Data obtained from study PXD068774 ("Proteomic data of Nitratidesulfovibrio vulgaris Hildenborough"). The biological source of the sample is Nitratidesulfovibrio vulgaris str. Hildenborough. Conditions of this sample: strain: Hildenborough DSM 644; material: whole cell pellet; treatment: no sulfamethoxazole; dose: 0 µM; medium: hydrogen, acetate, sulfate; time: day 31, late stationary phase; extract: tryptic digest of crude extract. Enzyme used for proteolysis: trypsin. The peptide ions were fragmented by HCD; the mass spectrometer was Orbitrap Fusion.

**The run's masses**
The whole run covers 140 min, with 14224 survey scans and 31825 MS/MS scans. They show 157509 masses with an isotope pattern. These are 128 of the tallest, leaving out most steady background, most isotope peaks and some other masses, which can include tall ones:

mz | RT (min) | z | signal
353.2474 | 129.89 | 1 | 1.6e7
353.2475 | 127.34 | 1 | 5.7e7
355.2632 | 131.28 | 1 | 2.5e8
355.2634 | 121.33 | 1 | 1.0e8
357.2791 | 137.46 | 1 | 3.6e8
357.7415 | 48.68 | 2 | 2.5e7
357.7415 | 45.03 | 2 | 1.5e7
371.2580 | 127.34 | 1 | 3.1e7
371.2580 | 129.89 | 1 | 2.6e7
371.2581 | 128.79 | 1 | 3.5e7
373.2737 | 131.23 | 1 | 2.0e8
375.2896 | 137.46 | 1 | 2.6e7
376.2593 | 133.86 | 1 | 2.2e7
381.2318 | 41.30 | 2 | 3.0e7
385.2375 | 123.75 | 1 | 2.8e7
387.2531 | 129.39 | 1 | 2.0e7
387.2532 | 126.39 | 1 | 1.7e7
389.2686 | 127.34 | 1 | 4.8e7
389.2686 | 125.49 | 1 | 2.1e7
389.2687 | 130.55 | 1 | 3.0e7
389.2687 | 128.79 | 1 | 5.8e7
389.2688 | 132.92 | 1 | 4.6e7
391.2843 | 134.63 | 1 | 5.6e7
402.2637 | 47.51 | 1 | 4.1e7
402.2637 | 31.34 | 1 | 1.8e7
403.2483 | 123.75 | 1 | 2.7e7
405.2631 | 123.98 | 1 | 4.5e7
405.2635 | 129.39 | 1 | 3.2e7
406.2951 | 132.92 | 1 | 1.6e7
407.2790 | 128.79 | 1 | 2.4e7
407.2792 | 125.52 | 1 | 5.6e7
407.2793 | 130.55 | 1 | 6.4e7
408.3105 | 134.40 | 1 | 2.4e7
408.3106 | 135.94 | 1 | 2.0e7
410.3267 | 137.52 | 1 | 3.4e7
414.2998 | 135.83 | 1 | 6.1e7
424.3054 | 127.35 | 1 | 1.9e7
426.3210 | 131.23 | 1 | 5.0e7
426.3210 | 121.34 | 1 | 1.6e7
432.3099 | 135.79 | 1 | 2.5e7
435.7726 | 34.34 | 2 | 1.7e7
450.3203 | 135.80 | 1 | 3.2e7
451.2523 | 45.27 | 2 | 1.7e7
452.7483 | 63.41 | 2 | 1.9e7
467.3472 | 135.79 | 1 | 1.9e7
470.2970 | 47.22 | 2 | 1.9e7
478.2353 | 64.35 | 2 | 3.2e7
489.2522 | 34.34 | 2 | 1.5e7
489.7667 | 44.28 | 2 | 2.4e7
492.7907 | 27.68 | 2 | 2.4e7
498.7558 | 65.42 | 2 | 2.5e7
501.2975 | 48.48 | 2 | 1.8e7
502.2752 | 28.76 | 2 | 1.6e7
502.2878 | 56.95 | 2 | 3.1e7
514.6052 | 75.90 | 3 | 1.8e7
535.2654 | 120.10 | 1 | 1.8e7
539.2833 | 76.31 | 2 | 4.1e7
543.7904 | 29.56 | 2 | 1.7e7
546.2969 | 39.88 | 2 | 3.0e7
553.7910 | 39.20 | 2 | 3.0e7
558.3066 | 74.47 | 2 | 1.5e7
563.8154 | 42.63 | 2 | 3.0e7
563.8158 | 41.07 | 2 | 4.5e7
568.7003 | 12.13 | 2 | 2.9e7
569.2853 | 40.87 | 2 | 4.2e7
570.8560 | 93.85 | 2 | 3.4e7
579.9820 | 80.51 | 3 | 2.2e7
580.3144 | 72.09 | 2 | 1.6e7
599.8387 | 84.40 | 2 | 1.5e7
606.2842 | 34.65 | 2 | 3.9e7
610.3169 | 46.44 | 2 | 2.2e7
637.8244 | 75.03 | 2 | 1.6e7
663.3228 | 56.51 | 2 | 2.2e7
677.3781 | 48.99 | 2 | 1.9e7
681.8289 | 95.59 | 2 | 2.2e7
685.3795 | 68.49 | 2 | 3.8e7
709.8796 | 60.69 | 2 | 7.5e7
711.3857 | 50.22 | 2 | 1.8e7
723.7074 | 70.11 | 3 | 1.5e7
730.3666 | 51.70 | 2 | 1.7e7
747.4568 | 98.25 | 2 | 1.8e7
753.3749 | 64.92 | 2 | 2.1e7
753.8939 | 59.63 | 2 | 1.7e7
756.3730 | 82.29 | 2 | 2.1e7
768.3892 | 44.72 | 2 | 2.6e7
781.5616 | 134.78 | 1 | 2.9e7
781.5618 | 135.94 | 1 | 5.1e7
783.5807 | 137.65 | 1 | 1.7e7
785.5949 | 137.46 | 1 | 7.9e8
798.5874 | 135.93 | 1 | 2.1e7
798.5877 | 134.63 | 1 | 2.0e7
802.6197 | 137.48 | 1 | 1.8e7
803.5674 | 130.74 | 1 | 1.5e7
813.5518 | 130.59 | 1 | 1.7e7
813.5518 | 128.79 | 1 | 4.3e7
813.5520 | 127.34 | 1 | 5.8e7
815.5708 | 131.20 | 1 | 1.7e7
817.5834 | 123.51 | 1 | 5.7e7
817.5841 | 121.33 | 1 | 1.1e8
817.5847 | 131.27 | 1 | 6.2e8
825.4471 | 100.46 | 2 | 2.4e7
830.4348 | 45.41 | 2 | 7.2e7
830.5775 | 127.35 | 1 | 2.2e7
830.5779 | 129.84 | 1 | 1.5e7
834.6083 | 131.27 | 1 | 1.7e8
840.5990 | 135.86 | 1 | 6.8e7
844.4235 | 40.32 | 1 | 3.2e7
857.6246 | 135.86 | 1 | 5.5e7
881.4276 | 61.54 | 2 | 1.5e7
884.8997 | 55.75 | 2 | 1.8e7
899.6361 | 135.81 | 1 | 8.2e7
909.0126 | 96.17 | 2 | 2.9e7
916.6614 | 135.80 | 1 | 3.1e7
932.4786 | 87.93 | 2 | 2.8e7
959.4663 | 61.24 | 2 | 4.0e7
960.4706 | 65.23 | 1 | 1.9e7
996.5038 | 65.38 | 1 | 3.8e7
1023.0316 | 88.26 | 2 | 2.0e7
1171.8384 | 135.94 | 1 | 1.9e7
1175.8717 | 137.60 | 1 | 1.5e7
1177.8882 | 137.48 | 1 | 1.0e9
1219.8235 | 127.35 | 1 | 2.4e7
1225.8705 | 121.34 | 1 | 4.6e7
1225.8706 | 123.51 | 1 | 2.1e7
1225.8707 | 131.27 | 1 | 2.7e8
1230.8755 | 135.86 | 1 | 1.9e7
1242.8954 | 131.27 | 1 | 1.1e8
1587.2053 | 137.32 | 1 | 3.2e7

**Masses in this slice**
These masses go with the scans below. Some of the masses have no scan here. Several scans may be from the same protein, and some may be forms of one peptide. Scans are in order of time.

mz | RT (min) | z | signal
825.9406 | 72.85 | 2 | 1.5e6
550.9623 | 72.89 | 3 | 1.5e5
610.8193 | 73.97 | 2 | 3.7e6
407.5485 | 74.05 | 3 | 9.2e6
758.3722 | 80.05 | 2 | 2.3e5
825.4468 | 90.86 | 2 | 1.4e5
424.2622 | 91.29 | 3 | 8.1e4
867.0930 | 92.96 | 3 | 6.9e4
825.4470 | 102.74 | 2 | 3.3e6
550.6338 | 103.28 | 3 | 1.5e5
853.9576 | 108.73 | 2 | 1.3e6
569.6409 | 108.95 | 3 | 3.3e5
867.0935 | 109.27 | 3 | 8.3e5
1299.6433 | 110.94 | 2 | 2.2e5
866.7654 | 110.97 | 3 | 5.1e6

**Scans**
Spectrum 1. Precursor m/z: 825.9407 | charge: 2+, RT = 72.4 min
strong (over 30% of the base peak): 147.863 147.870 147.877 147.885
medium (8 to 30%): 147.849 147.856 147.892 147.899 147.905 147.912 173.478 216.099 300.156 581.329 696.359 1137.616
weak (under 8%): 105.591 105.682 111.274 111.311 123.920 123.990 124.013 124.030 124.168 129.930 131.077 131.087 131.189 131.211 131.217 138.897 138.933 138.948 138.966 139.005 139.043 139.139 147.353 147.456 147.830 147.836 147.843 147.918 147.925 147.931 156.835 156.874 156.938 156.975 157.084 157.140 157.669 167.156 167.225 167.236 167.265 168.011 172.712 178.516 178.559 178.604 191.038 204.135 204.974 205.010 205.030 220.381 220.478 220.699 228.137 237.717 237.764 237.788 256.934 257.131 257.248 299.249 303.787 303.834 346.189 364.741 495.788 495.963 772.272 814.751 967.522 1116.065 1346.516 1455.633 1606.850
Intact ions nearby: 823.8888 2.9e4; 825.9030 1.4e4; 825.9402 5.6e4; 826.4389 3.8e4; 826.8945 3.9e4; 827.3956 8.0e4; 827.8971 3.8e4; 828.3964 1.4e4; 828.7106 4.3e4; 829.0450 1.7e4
Leading candidate: SGAVAQGLSAIN[+0.9840]TYLGK, very low
Interpreted peaks: 204.135: y2 | 581.329: y5 | 696.359: y6 | 967.522: y9 | 1137.616: y11 | 216.099: b3

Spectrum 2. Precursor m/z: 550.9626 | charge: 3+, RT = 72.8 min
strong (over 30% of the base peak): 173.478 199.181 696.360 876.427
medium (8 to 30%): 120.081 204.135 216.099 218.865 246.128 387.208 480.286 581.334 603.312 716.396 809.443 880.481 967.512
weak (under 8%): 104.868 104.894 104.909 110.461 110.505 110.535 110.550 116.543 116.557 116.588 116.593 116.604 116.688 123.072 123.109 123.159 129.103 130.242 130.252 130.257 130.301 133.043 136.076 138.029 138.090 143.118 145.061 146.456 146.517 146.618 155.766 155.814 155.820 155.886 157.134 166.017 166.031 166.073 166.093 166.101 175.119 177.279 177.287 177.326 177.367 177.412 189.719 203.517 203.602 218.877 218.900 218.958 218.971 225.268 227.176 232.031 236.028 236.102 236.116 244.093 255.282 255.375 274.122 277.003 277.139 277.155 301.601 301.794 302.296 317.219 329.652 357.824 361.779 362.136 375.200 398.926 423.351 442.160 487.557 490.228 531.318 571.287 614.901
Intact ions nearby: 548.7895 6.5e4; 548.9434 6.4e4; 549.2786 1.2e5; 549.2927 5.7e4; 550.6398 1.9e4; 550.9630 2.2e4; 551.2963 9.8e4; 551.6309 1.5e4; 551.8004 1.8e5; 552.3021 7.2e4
Leading candidate: SGAVAQGLSAIN[+0.9840]TYLGK, high
Interpreted peaks: 204.135: y2 | 317.219: y3 | 480.286: y4 | 581.334: y5 | 696.360: y6 | 809.443: y7 | 880.481: y8 | 967.512: y9 | 145.061: b2 | 216.099: b3 | 571.287: b7 | 129.103: y1-H2O | 136.076: imm(Y)

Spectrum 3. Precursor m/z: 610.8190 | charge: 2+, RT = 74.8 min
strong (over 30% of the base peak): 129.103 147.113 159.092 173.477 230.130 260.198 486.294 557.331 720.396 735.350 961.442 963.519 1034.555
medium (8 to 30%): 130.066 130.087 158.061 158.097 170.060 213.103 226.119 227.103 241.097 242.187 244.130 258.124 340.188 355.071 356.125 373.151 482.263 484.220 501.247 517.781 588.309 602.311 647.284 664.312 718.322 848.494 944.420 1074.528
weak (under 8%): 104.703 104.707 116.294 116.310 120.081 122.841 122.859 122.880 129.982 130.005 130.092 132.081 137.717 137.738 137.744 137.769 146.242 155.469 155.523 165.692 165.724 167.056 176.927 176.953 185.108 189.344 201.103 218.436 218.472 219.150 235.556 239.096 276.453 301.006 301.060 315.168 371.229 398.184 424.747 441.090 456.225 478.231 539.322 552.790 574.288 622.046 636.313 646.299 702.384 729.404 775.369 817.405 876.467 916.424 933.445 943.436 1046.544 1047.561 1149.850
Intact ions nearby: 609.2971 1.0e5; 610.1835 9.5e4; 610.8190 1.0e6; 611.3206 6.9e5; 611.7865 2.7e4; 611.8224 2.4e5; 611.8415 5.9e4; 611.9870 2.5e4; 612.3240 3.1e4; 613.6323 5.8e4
Leading candidate: WADKYAPELK, high
Interpreted peaks: 147.113: y1 | 260.198: y2 | 486.294: y4 | 557.331: y5 | 720.396: y6 | 848.494: y7 | 424.747: y7 2+ | 963.519: y8 | 482.263: y8 2+ | 1034.555: y9 | 517.781: y9 2+ | 258.124: b2 | 373.151: b3 | 501.247: b4 | 664.312: b5 | 735.350: b6 | 961.442: b8 | 1074.528: b9 | 129.103: y1-H2O | 130.087: y1-NH3 | 242.187: y2-H2O | 371.229: y3-H2O | 539.322: y5-H2O | 702.384: y6-H2O | 484.220: b4-NH3 | 646.299: b5-H2O | 647.284: b5-NH3 | 718.322: b6-NH3 | 943.436: b8-H2O | 944.420: b8-NH3 | 230.130: a2 | 636.313: a5 | 933.445: a8 | 602.311: parent-NH3 2+ | 227.103: int(PE) | 244.130: int(DK) | 315.168: int(ADK) | 340.188: int(PEL) | 478.231: int(ADKY) | 159.092: imm(W)

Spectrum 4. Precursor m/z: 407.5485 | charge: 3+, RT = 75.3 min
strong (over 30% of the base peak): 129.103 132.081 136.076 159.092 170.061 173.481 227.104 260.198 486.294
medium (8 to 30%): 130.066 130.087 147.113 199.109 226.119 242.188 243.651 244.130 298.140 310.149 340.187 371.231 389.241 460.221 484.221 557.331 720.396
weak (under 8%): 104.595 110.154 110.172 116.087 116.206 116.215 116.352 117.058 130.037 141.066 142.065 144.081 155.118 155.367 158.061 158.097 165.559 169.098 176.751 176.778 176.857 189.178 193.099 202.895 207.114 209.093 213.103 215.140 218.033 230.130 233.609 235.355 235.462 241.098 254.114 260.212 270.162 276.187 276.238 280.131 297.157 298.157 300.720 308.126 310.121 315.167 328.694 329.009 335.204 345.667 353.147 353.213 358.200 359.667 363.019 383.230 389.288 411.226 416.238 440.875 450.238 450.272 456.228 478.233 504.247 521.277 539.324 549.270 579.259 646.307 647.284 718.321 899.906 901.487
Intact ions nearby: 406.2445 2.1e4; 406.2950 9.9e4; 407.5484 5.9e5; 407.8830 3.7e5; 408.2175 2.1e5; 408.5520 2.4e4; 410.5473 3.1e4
The same neutral mass as scan 3, in a different charge state and at about the same time. Recurring here: that scan's y1, y2, y4, y5 and y6.
Leading candidate: WADKYAPELK, high
Interpreted peaks: 147.113: y1 | 260.198: y2 | 389.241: y3 | 486.294: y4 | 243.651: y4 2+ | 557.331: y5 | 720.396: y6 | 129.103: y1-H2O | 130.087: y1-NH3 | 242.188: y2-H2O | 371.231: y3-H2O | 539.324: y5-H2O | 270.162: y5-H2O 2+ | 416.238: y7-NH3 2+ | 484.221: b4-NH3 | 646.307: b5-H2O | 647.284: b5-NH3 | 718.321: b6-NH3 | 359.667: b6-NH3 2+ | 230.130: a2 | 280.131: int(APE-H2O) | 298.140: int(APE) | 315.167: int(ADK) | 340.187: int(PEL) | 411.226: int(APEL) | 478.233: int(ADKY) | 136.076: imm(Y) | 159.092: imm(W)

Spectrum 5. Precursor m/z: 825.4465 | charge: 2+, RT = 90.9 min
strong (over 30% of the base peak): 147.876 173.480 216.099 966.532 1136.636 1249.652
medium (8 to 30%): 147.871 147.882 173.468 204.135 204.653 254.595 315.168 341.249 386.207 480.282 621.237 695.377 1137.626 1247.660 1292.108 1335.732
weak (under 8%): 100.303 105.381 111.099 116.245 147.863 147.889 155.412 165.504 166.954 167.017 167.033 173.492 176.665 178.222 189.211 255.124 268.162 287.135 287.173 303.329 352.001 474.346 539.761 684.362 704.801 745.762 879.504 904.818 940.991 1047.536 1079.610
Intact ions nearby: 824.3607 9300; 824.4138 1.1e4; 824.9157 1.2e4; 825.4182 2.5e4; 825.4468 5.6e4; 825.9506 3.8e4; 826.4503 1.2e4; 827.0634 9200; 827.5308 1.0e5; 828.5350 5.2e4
Against scan 2, this peptide measures about 0.99 Da lighter. Recurring here: that scan's b3, y2 and y4. Shifted by that mass: that scan's y6 to 695.377, y8 to 879.504, y9 to 966.532.
Leading candidate: SGAVAQGLSAINTYLGK, high
Interpreted peaks: 204.135: y2 | 480.282: y4 | 695.377: y6 | 879.504: y8 | 966.532: y9 | 1079.610: y10 | 1136.636: y11 | 1335.732: y13 | 216.099: b3 | 315.168: b4 | 386.207: b5 | 684.362: b8 | 1247.660: y12-NH3 | 287.173: a4

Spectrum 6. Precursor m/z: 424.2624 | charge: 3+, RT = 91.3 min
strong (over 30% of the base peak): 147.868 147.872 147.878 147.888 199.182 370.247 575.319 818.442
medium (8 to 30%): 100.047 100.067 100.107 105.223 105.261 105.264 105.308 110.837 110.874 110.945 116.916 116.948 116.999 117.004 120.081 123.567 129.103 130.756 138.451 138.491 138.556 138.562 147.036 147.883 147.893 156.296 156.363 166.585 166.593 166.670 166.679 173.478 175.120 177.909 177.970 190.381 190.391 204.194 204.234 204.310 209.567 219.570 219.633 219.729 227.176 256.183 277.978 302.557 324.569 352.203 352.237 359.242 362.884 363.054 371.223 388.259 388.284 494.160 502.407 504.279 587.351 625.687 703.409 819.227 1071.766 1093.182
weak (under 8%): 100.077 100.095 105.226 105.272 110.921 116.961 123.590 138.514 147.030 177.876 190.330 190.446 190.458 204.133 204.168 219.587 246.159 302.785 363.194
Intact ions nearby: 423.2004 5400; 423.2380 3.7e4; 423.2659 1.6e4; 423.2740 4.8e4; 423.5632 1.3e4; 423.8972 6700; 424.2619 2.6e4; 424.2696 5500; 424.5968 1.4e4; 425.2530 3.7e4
Leading candidate: ILLIDKASLER, high
Interpreted peaks: 175.120: y1 | 504.279: y4 | 575.319: y5 | 703.409: y6 | 352.203: y6 2+ | 818.442: y7 | 227.176: b2 | 199.182: a2

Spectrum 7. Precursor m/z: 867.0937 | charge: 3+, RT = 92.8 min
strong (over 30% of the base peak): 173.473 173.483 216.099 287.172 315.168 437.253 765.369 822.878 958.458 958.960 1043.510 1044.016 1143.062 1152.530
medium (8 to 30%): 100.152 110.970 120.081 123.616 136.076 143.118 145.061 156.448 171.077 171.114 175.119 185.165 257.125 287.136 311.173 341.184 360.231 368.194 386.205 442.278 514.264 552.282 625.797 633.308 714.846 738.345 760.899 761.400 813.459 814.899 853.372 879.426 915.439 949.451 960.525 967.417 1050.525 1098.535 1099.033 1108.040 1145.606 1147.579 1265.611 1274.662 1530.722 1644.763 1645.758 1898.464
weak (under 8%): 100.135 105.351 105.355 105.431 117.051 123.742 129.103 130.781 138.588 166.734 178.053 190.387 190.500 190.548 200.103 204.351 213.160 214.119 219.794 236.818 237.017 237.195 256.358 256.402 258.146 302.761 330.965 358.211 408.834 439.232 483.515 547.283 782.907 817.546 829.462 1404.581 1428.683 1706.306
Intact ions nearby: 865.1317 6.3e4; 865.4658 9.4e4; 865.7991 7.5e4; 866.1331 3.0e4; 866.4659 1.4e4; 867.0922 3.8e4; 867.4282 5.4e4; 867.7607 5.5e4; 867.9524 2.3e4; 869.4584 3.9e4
Compared with scan 2, the neutral mass is about 948.39 Da heavier. Recurring here: scan 2's b2 and b3. Shifted by that mass: that scan's y2 to 1152.530 (y10 here), y3 to 1265.611 (y11 here), y4 to 1428.683 (y12 here), y6 to 1644.763 (y14 here).
Leading candidate: SGAVAQGLSAIN[+0.9840]TYLGKNDADDYVR, high
Interpreted peaks: 175.119: y1 | 437.253: y3 | 552.282: y4 | 738.345: y6 | 853.372: y7 | 967.417: y8 | 1152.530: y10 | 1265.611: y11 | 633.308: y11 2+ | 1428.683: y12 | 714.846: y12 2+ | 765.369: y13 2+ | 1644.763: y14 | 822.878: y14 2+ | 879.426: y15 2+ | 958.458: y17 2+ | 1043.510: y19 2+ | 1143.062: y21 2+ | 145.061: b2 | 216.099: b3 | 315.168: b4 | 386.205: b5 | 514.264: b6 | 949.451: y17-H2O 2+ | 1098.535: y20-H2O 2+ | 1099.033: y20-NH3 2+ | 368.194: b5-H2O | 287.172: a4 | 358.211: a5 | 143.118: int(AV-CO) | 171.114: int(AV) | 200.103: int(AQ) | 257.125: int(AQG) | 258.146: int(GLS) | 136.076: imm(Y) | 958.960: y17 2+ iso1 | 1044.016: y19 2+ iso1 | 1645.758: y14 iso1

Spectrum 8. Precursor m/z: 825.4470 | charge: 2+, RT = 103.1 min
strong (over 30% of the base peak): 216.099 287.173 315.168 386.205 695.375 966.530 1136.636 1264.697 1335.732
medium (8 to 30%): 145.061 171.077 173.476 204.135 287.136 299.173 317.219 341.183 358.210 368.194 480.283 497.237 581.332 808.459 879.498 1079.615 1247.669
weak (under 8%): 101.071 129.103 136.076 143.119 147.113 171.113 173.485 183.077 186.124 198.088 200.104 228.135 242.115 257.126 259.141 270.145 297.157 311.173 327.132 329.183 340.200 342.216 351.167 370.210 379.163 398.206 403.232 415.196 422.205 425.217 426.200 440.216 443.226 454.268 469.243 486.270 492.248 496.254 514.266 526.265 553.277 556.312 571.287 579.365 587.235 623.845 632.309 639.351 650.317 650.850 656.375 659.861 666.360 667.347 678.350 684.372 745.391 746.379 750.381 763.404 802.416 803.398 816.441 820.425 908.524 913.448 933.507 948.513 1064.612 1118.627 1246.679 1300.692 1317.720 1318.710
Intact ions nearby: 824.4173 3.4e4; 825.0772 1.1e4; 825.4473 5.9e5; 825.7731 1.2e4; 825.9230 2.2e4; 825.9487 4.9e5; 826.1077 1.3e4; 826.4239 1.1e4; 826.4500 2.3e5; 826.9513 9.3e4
Same precursor as scan 5, but 12 min later. Recurring here: scan 5's y2, y4, y6, y8, y9, y10, y11 and y13.
Leading candidate: SGAVAQGLSAINTYLGK, high
Interpreted peaks: 147.113: y1 | 204.135: y2 | 317.219: y3 | 480.283: y4 | 581.332: y5 | 695.375: y6 | 808.459: y7 | 879.498: y8 | 966.530: y9 | 1079.615: y10 | 1136.636: y11 | 1264.697: y12 | 1335.732: y13 | 145.061: b2 | 216.099: b3 | 315.168: b4 | 386.205: b5 | 514.266: b6 | 571.287: b7 | 684.372: b8 | 129.103: y1-H2O | 186.124: y2-H2O | 678.350: y6-NH3 | 948.513: y9-H2O | 1118.627: y11-H2O | 1246.679: y12-H2O | 1247.669: y12-NH3 | 623.845: y12-H2O 2+ | 1317.720: y13-H2O | 1318.710: y13-NH3 | 659.861: y13-NH3 2+ | 198.088: b3-H2O | 297.157: b4-H2O | 368.194: b5-H2O | 496.254: b6-H2O | 497.237: b6-NH3 | 553.277: b7-H2O | 666.360: b8-H2O | 667.347: b8-NH3 | 287.173: a4 | 358.210: a5 | 486.270: a6 | 656.375: a8 | 816.441: parent-H2O 2+ | 143.119: int(AV-CO) | 171.113: int(AV) | 200.104: int(AQ) | 228.135: int(IN) | 257.126: int(AQG) | 299.173: int(VAQ) | 311.173: int(INT-H2O) | 329.183: int(INT) | 370.210: int(AVAQ) | 379.163: int(NTY) | 492.248: int(INTY) | 101.071: imm(Q) | 136.076: imm(Y)

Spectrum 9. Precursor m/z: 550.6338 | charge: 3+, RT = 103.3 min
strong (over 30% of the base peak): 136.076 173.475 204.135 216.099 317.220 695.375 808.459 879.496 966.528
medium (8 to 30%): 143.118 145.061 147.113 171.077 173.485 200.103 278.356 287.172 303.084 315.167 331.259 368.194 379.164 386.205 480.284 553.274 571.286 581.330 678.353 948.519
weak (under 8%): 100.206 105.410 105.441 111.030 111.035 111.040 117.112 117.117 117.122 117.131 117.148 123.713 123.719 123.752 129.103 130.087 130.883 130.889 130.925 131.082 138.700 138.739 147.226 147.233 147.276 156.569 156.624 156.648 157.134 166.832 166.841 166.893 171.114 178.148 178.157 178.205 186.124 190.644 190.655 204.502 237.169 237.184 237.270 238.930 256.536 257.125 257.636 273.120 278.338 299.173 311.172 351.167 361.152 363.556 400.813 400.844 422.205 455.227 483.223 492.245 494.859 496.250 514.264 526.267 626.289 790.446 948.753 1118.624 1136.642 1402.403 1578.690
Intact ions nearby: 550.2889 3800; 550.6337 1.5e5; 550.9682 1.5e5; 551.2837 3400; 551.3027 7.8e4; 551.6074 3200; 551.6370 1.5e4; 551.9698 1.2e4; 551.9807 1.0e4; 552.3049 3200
Same neutral mass as scan 8, at another charge and at about the same time. The peaks in common include scan 8's y3, y4, y5, y6, y7, y8, y9 and y11.
Leading candidate: SGAVAQGLSAINTYLGK, high
Interpreted peaks: 147.113: y1 | 204.135: y2 | 317.220: y3 | 480.284: y4 | 581.330: y5 | 695.375: y6 | 808.459: y7 | 879.496: y8 | 966.528: y9 | 1136.642: y11 | 145.061: b2 | 216.099: b3 | 315.167: b4 | 386.205: b5 | 514.264: b6 | 571.286: b7 | 129.103: y1-H2O | 130.087: y1-NH3 | 186.124: y2-H2O | 678.353: y6-NH3 | 790.446: y7-H2O | 948.519: y9-H2O | 1118.624: y11-H2O | 368.194: b5-H2O | 496.250: b6-H2O | 553.274: b7-H2O | 287.172: a4 | 143.118: int(AV-CO) | 171.114: int(AV) | 200.103: int(AQ) | 257.125: int(AQG) | 299.173: int(VAQ) | 361.152: int(NTY-H2O) | 379.164: int(NTY) | 492.245: int(INTY) | 136.076: imm(Y)

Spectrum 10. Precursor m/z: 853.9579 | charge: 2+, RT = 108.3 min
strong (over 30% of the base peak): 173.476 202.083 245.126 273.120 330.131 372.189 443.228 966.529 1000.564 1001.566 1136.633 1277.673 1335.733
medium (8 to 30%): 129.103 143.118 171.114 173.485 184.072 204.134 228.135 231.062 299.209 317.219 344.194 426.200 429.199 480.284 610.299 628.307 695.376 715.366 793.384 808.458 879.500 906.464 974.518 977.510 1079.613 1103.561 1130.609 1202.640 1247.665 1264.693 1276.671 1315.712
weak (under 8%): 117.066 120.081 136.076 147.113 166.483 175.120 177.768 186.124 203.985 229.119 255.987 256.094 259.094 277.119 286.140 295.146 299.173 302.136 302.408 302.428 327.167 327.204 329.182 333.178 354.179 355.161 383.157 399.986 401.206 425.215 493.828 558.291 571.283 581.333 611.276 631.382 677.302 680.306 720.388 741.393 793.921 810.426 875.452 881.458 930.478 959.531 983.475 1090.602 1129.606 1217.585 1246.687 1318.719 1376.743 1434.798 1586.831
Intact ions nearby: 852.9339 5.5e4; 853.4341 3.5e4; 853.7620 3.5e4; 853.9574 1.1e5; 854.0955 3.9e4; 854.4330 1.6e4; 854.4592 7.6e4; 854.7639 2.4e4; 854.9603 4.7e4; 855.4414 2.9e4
Leading candidate: [+57.0215]-SGAVAQGLSAINTYLGK, low
Interpreted peaks: 147.113: y1 | 204.134: y2 | 317.219: y3 | 480.284: y4 | 581.333: y5 | 695.376: y6 | 808.458: y7 | 879.500: y8 | 966.529: y9 | 1079.613: y10 | 1136.633: y11 | 1264.693: y12 | 1335.733: y13 | 1434.798: y14 | 202.083: b2 | 273.120: b3 | 372.189: b4 | 443.228: b5 | 571.283: b6 | 628.307: b7 | 741.393: b8 | 129.103: y1-H2O | 186.124: y2-H2O | 299.209: y3-H2O | 1246.687: y12-H2O | 1247.665: y12-NH3 | 184.072: b2-H2O | 354.179: b4-H2O | 425.215: b5-H2O | 610.299: b7-H2O | 611.276: b7-NH3 | 881.458: b10-H2O | 117.066: a1 | 245.126: a3 | 344.194: a4 | 143.118: int(AV-CO) | 171.114: int(AV) | 228.135: int(IN) | 299.173: int(VAQ) | 329.182: int(INT) | 136.076: imm(Y)

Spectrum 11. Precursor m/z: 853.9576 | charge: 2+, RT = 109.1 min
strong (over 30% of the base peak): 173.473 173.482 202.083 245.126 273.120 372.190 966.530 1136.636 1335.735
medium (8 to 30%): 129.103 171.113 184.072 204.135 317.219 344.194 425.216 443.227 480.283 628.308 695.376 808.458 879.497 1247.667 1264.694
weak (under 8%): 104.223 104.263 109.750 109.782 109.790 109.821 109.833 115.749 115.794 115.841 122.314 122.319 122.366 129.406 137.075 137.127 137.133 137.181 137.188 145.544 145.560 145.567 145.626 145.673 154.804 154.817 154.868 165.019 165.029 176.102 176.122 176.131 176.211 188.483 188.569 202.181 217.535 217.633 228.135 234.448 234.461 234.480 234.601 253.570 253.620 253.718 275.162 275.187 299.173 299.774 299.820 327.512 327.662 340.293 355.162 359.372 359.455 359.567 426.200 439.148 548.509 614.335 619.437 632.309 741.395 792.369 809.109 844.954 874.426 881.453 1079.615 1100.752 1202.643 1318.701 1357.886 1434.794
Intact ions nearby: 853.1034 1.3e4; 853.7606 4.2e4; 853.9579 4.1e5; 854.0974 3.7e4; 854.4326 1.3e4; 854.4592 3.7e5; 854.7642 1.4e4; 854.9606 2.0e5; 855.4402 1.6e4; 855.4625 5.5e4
Against scan 9, the neutral mass is about 57.02 Da heavier. Recurring here: scan 9's y2, y3, y4, y6, y7, y8, y9 and y11. Shifted by that mass: scan 9's b2 to 202.083, b3 to 273.120, b4 to 372.190, b5 to 443.227, b7 to 628.308.
Leading candidate: [+57.0215]-SGAVAQGLSAINTYLGK, low
Interpreted peaks: 204.135: y2 | 317.219: y3 | 480.283: y4 | 695.376: y6 | 808.458: y7 | 879.497: y8 | 966.530: y9 | 1079.615: y10 | 1136.636: y11 | 1264.694: y12 | 1335.735: y13 | 1434.794: y14 | 202.083: b2 | 273.120: b3 | 372.190: b4 | 443.227: b5 | 628.308: b7 | 741.395: b8 | 129.103: y1-H2O | 1247.667: y12-NH3 | 1318.701: y13-NH3 | 184.072: b2-H2O | 425.216: b5-H2O | 881.453: b10-H2O | 245.126: a3 | 344.194: a4 | 844.954: parent-H2O 2+ | 171.113: int(AV) | 228.135: int(IN) | 299.173: int(VAQ)

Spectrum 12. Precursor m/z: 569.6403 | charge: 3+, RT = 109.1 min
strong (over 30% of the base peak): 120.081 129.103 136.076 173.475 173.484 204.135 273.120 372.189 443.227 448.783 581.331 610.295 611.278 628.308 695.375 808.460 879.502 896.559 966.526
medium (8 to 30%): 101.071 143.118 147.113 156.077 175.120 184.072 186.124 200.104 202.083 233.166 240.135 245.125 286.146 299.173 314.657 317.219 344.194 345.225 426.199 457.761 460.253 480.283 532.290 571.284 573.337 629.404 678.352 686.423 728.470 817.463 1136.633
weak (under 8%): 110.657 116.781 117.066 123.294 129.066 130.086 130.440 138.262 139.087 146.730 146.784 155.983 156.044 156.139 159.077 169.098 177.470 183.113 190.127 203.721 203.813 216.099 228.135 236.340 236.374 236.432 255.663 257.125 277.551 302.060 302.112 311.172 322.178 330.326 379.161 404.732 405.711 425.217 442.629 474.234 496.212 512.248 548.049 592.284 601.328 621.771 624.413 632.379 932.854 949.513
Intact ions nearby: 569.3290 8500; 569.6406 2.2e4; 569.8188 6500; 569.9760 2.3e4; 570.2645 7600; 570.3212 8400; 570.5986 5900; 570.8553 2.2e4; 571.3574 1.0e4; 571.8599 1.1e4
Relative to scan 9, the neutral mass is about 57.02 Da heavier. Shared peaks include that scan's y3, y4, y5, y6, y7, y8, y9 and y11. Moved by the same mass: that scan's b2 to 202.083, b3 to 273.120, b4 to 372.189, b5 to 443.227, b6 to 571.284.
Leading candidate: [+57.0215]-SGAVAQGLSAINTYLGK, medium
Interpreted peaks: 147.113: y1 | 204.135: y2 | 317.219: y3 | 480.283: y4 | 581.331: y5 | 695.375: y6 | 808.460: y7 | 404.732: y7 2+ | 879.502: y8 | 966.526: y9 | 1136.633: y11 | 202.083: b2 | 273.120: b3 | 372.189: b4 | 443.227: b5 | 571.284: b6 | 628.308: b7 | 129.103: y1-H2O | 130.086: y1-NH3 | 186.124: y2-H2O | 678.352: y6-NH3 | 184.072: b2-H2O | 425.217: b5-H2O | 610.295: b7-H2O | 611.278: b7-NH3 | 117.066: a1 | 245.125: a3 | 344.194: a4 | 129.066: int(GA) | 159.077: int(SA) | 200.104: int(AQ) | 216.099: int(NT) | 228.135: int(IN) | 257.125: int(AQG) | 299.173: int(VAQ) | 379.161: int(NTY) | 101.071: imm(Q) | 136.076: imm(Y)

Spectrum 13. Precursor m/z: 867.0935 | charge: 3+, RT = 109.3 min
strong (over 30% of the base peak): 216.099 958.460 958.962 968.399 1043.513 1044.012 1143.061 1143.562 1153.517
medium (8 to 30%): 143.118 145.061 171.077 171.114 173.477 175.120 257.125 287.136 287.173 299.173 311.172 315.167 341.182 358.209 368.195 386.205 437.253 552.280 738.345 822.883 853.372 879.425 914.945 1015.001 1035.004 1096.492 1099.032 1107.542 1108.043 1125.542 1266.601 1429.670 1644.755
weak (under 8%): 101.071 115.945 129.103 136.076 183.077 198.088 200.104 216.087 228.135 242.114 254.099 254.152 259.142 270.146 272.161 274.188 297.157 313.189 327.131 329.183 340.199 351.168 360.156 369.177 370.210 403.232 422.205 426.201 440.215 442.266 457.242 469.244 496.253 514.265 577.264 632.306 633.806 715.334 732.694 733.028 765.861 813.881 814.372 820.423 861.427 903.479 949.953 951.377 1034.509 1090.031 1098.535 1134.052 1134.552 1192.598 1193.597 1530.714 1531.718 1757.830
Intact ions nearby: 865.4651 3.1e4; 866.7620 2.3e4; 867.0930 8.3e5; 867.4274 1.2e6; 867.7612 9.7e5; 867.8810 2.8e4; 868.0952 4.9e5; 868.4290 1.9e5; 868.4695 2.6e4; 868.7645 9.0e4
Same precursor as scan 7, but 16 min later. A modification may sit on another residue here, which would move the fragments between the two sites. Recurring here: that scan's y6, y7, y14, y14 2+, y15 2+, y17 2+, y19 2+ and y21 2+.
Leading candidate: SGAVAQGLSAINTYLGKN[+0.9840]DADDYVR, high
Interpreted peaks: 175.120: y1 | 274.188: y2 | 437.253: y3 | 552.280: y4 | 738.345: y6 | 853.372: y7 | 968.399: y8 | 1096.492: y9 | 1153.517: y10 | 577.264: y10 2+ | 1266.601: y11 | 633.806: y11 2+ | 1429.670: y12 | 715.334: y12 2+ | 1530.714: y13 | 765.861: y13 2+ | 1644.755: y14 | 822.883: y14 2+ | 1757.830: y15 | 879.425: y15 2+ | 914.945: y16 2+ | 958.460: y17 2+ | 1015.001: y18 2+ | 1043.513: y19 2+ | 1107.542: y20 2+ | 1143.061: y21 2+ | 1192.598: y22 2+ | 145.061: b2 | 216.099: b3 | 315.167: b4 | 386.205: b5 | 514.265: b6 | 951.377: y8-NH3 | 813.881: y14-H2O 2+ | 814.372: y14-NH3 2+ | 949.953: y17-NH3 2+ | 1034.509: y19-H2O 2+ | 1035.004: y19-NH3 2+ | 1098.535: y20-H2O 2+ | 1099.032: y20-NH3 2+ | 1134.052: y21-H2O 2+ | 1134.552: y21-NH3 2+ | 198.088: b3-H2O | 297.157: b4-H2O | 368.195: b5-H2O | 496.253: b6-H2O | 287.173: a4 | 358.209: a5 | 861.427: parent-NH3 3+ | 143.118: int(AV-CO) | 171.114: int(AV) | 200.104: int(AQ) | 228.135: int(IN) | 254.152: int(LSA-H2O) | 257.125: int(AQG) | 272.161: int(LSA) | 299.173: int(VAQ) | 311.172: int(INT-H2O) | 329.183: int(INT) | 370.210: int(AVAQ) | 101.071: imm(Q) | 136.076: imm(Y) | 958.962: y17 2+ iso1 | 1044.012: y19 2+ iso1 | 1108.043: y20 2+ iso1 | 1143.562: y21 2+ iso1 | 1531.718: y13 iso1

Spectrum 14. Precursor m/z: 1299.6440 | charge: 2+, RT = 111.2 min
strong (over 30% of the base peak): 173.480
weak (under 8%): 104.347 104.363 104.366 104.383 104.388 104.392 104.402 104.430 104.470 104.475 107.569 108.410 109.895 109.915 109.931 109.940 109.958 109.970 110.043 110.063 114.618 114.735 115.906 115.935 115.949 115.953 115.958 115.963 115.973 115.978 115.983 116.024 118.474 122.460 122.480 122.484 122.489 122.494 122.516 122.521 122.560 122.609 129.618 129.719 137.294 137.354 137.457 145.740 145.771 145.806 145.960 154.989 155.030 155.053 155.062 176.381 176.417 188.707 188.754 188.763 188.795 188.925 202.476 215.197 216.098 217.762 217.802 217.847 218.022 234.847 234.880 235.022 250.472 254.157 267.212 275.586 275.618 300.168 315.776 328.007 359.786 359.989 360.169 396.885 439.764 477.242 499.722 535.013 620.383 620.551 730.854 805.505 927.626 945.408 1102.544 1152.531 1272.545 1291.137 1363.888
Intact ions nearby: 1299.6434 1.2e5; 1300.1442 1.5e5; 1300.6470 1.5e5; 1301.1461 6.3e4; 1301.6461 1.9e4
Leading candidate: SGAVAQGLSAINTYLGKNDADDYVR, low
Interpreted peaks: 1152.531: y10 | 216.098: b3 | 1291.137: parent-NH3 2+

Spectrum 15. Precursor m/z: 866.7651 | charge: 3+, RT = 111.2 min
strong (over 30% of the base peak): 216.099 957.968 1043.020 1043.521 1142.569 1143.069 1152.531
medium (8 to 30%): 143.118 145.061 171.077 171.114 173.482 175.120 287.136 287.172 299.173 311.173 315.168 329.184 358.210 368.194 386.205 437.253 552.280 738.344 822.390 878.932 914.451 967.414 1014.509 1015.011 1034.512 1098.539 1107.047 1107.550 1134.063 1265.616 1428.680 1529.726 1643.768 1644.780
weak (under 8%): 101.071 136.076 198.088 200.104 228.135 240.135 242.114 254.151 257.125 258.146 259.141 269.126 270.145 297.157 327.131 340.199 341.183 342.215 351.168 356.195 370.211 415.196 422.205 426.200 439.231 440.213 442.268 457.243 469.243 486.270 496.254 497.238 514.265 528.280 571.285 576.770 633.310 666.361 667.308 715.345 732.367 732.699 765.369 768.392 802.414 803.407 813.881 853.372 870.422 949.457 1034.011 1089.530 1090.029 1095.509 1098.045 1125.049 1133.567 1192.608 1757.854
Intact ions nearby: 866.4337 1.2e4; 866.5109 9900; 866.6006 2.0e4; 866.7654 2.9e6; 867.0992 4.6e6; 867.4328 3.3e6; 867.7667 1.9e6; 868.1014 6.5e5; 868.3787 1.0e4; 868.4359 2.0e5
Relative to scan 13, the neutral mass is about 0.99 Da lighter. Shared peaks include scan 13's b4, b5, b6, y1, y3, y4, y6 and y7. Moved by the same mass, divided by the ion's charge: that scan's y8 to 967.414, y9 to 1095.509, y10 to 1152.531, y10 2+ to 576.770, y11 to 1265.616.
Leading candidate: SGAVAQGLSAINTYLGKNDADDYVR, high
Interpreted peaks: 175.120: y1 | 437.253: y3 | 552.280: y4 | 667.308: y5 | 738.344: y6 | 853.372: y7 | 967.414: y8 | 1095.509: y9 | 1152.531: y10 | 576.770: y10 2+ | 1265.616: y11 | 633.310: y11 2+ | 1428.680: y12 | 1529.726: y13 | 765.369: y13 2+ | 1643.768: y14 | 822.390: y14 2+ | 878.932: y15 2+ | 914.451: y16 2+ | 957.968: y17 2+ | 1014.509: y18 2+ | 1043.020: y19 2+ | 1107.047: y20 2+ | 1142.569: y21 2+ | 145.061: b2 | 216.099: b3 | 315.168: b4 | 386.205: b5 | 514.265: b6 | 571.285: b7 | 813.881: y14-NH3 2+ | 870.422: y15-NH3 2+ | 949.457: y17-NH3 2+ | 1034.011: y19-H2O 2+ | 1034.512: y19-NH3 2+ | 1098.045: y20-H2O 2+ | 1098.539: y20-NH3 2+ | 1133.567: y21-H2O 2+ | 1134.063: y21-NH3 2+ | 198.088: b3-H2O | 297.157: b4-H2O | 368.194: b5-H2O | 496.254: b6-H2O | 497.238: b6-NH3 | 666.361: b8-H2O | 1015.011: b21-H2O 2+ | 287.172: a4 | 358.210: a5 | 486.270: a6 | 143.118: int(AV-CO) | 171.114: int(AV) | 200.104: int(AQ) | 228.135: int(IN) | 240.135: int(GLS-H2O) | 257.125: int(AQG) | 258.146: int(GLS) | 299.173: int(VAQ) | 311.173: int(INT-H2O) | 329.184: int(INT) | 356.195: int(VAQG) | 370.211: int(AVAQ) | 415.196: int(GKND) | 101.071: imm(Q) | 136.076: imm(Y) | 1043.521: y19 2+ iso1 | 1107.550: y20 2+ iso1 | 1143.069: y21 2+ iso1 | 1644.780: y14 iso1

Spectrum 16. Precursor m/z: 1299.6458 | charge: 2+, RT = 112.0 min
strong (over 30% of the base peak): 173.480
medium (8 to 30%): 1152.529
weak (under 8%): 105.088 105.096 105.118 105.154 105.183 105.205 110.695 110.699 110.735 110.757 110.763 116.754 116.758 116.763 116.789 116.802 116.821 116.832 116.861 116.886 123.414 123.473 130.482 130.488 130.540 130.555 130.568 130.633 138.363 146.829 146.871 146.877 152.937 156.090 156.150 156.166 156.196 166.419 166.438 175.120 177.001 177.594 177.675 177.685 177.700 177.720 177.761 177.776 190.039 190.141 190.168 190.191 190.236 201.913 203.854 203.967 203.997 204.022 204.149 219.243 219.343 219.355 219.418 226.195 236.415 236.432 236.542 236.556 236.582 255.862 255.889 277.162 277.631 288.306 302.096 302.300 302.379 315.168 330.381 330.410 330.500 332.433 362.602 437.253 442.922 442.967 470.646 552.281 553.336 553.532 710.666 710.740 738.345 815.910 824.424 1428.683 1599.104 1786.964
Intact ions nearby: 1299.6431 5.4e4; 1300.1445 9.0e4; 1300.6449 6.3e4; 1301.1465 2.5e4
Same neutral mass as scan 15, in a different charge state. The peaks in common include scan 15's b4, y1, y3, y4, y6, y10 and y12.
Leading candidate: SGAVAQGLSAINTYLGKNDADDYVR, fairly high
Interpreted peaks: 175.120: y1 | 437.253: y3 | 552.281: y4 | 738.345: y6 | 1152.529: y10 | 1428.683: y12 | 315.168: b4 | 824.424: b10-H2O

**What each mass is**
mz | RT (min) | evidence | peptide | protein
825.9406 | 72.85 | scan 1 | SGAVAQGLSAIN[+0.9840]TYLGK (only a guess) | aprA, if the peptide is right
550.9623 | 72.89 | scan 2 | SGAVAQGLSAIN[+0.9840]TYLGK | aprA
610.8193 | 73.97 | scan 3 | WADKYAPELK | aprA
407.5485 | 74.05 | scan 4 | WADKYAPELK | aprA
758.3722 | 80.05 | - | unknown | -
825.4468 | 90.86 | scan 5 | SGAVAQGLSAINTYLGK | aprA
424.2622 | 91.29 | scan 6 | ILLIDKASLER | aprA
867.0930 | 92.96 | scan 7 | SGAVAQGLSAIN[+0.9840]TYLGKNDADDYVR | aprA
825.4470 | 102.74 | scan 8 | SGAVAQGLSAINTYLGK | aprA
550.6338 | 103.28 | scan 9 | SGAVAQGLSAINTYLGK | aprA
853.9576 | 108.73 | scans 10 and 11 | [+57.0215]-SGAVAQGLSAINTYLGK (uncertain) | aprA, if the peptide is right
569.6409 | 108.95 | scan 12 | [+57.0215]-SGAVAQGLSAINTYLGK (uncertain) | aprA, if the peptide is right
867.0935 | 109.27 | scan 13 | SGAVAQGLSAINTYLGKN[+0.9840]DADDYVR | aprA
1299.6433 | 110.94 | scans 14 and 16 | SGAVAQGLSAINTYLGKNDADDYVR | aprA
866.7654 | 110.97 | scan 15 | SGAVAQGLSAINTYLGKNDADDYVR | aprA

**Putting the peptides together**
- Scans 2, 3, 4, 5, 6, 7, 8, 9, 13, 15 and 16: 4 peptides of Adenylyl-sulphate reductase, alpha subunit (aprA, Q72DT2). These scans cover residues 46-91 of its 664 residues. Scans 1, 10, 11, 12 and 14 may belong here too.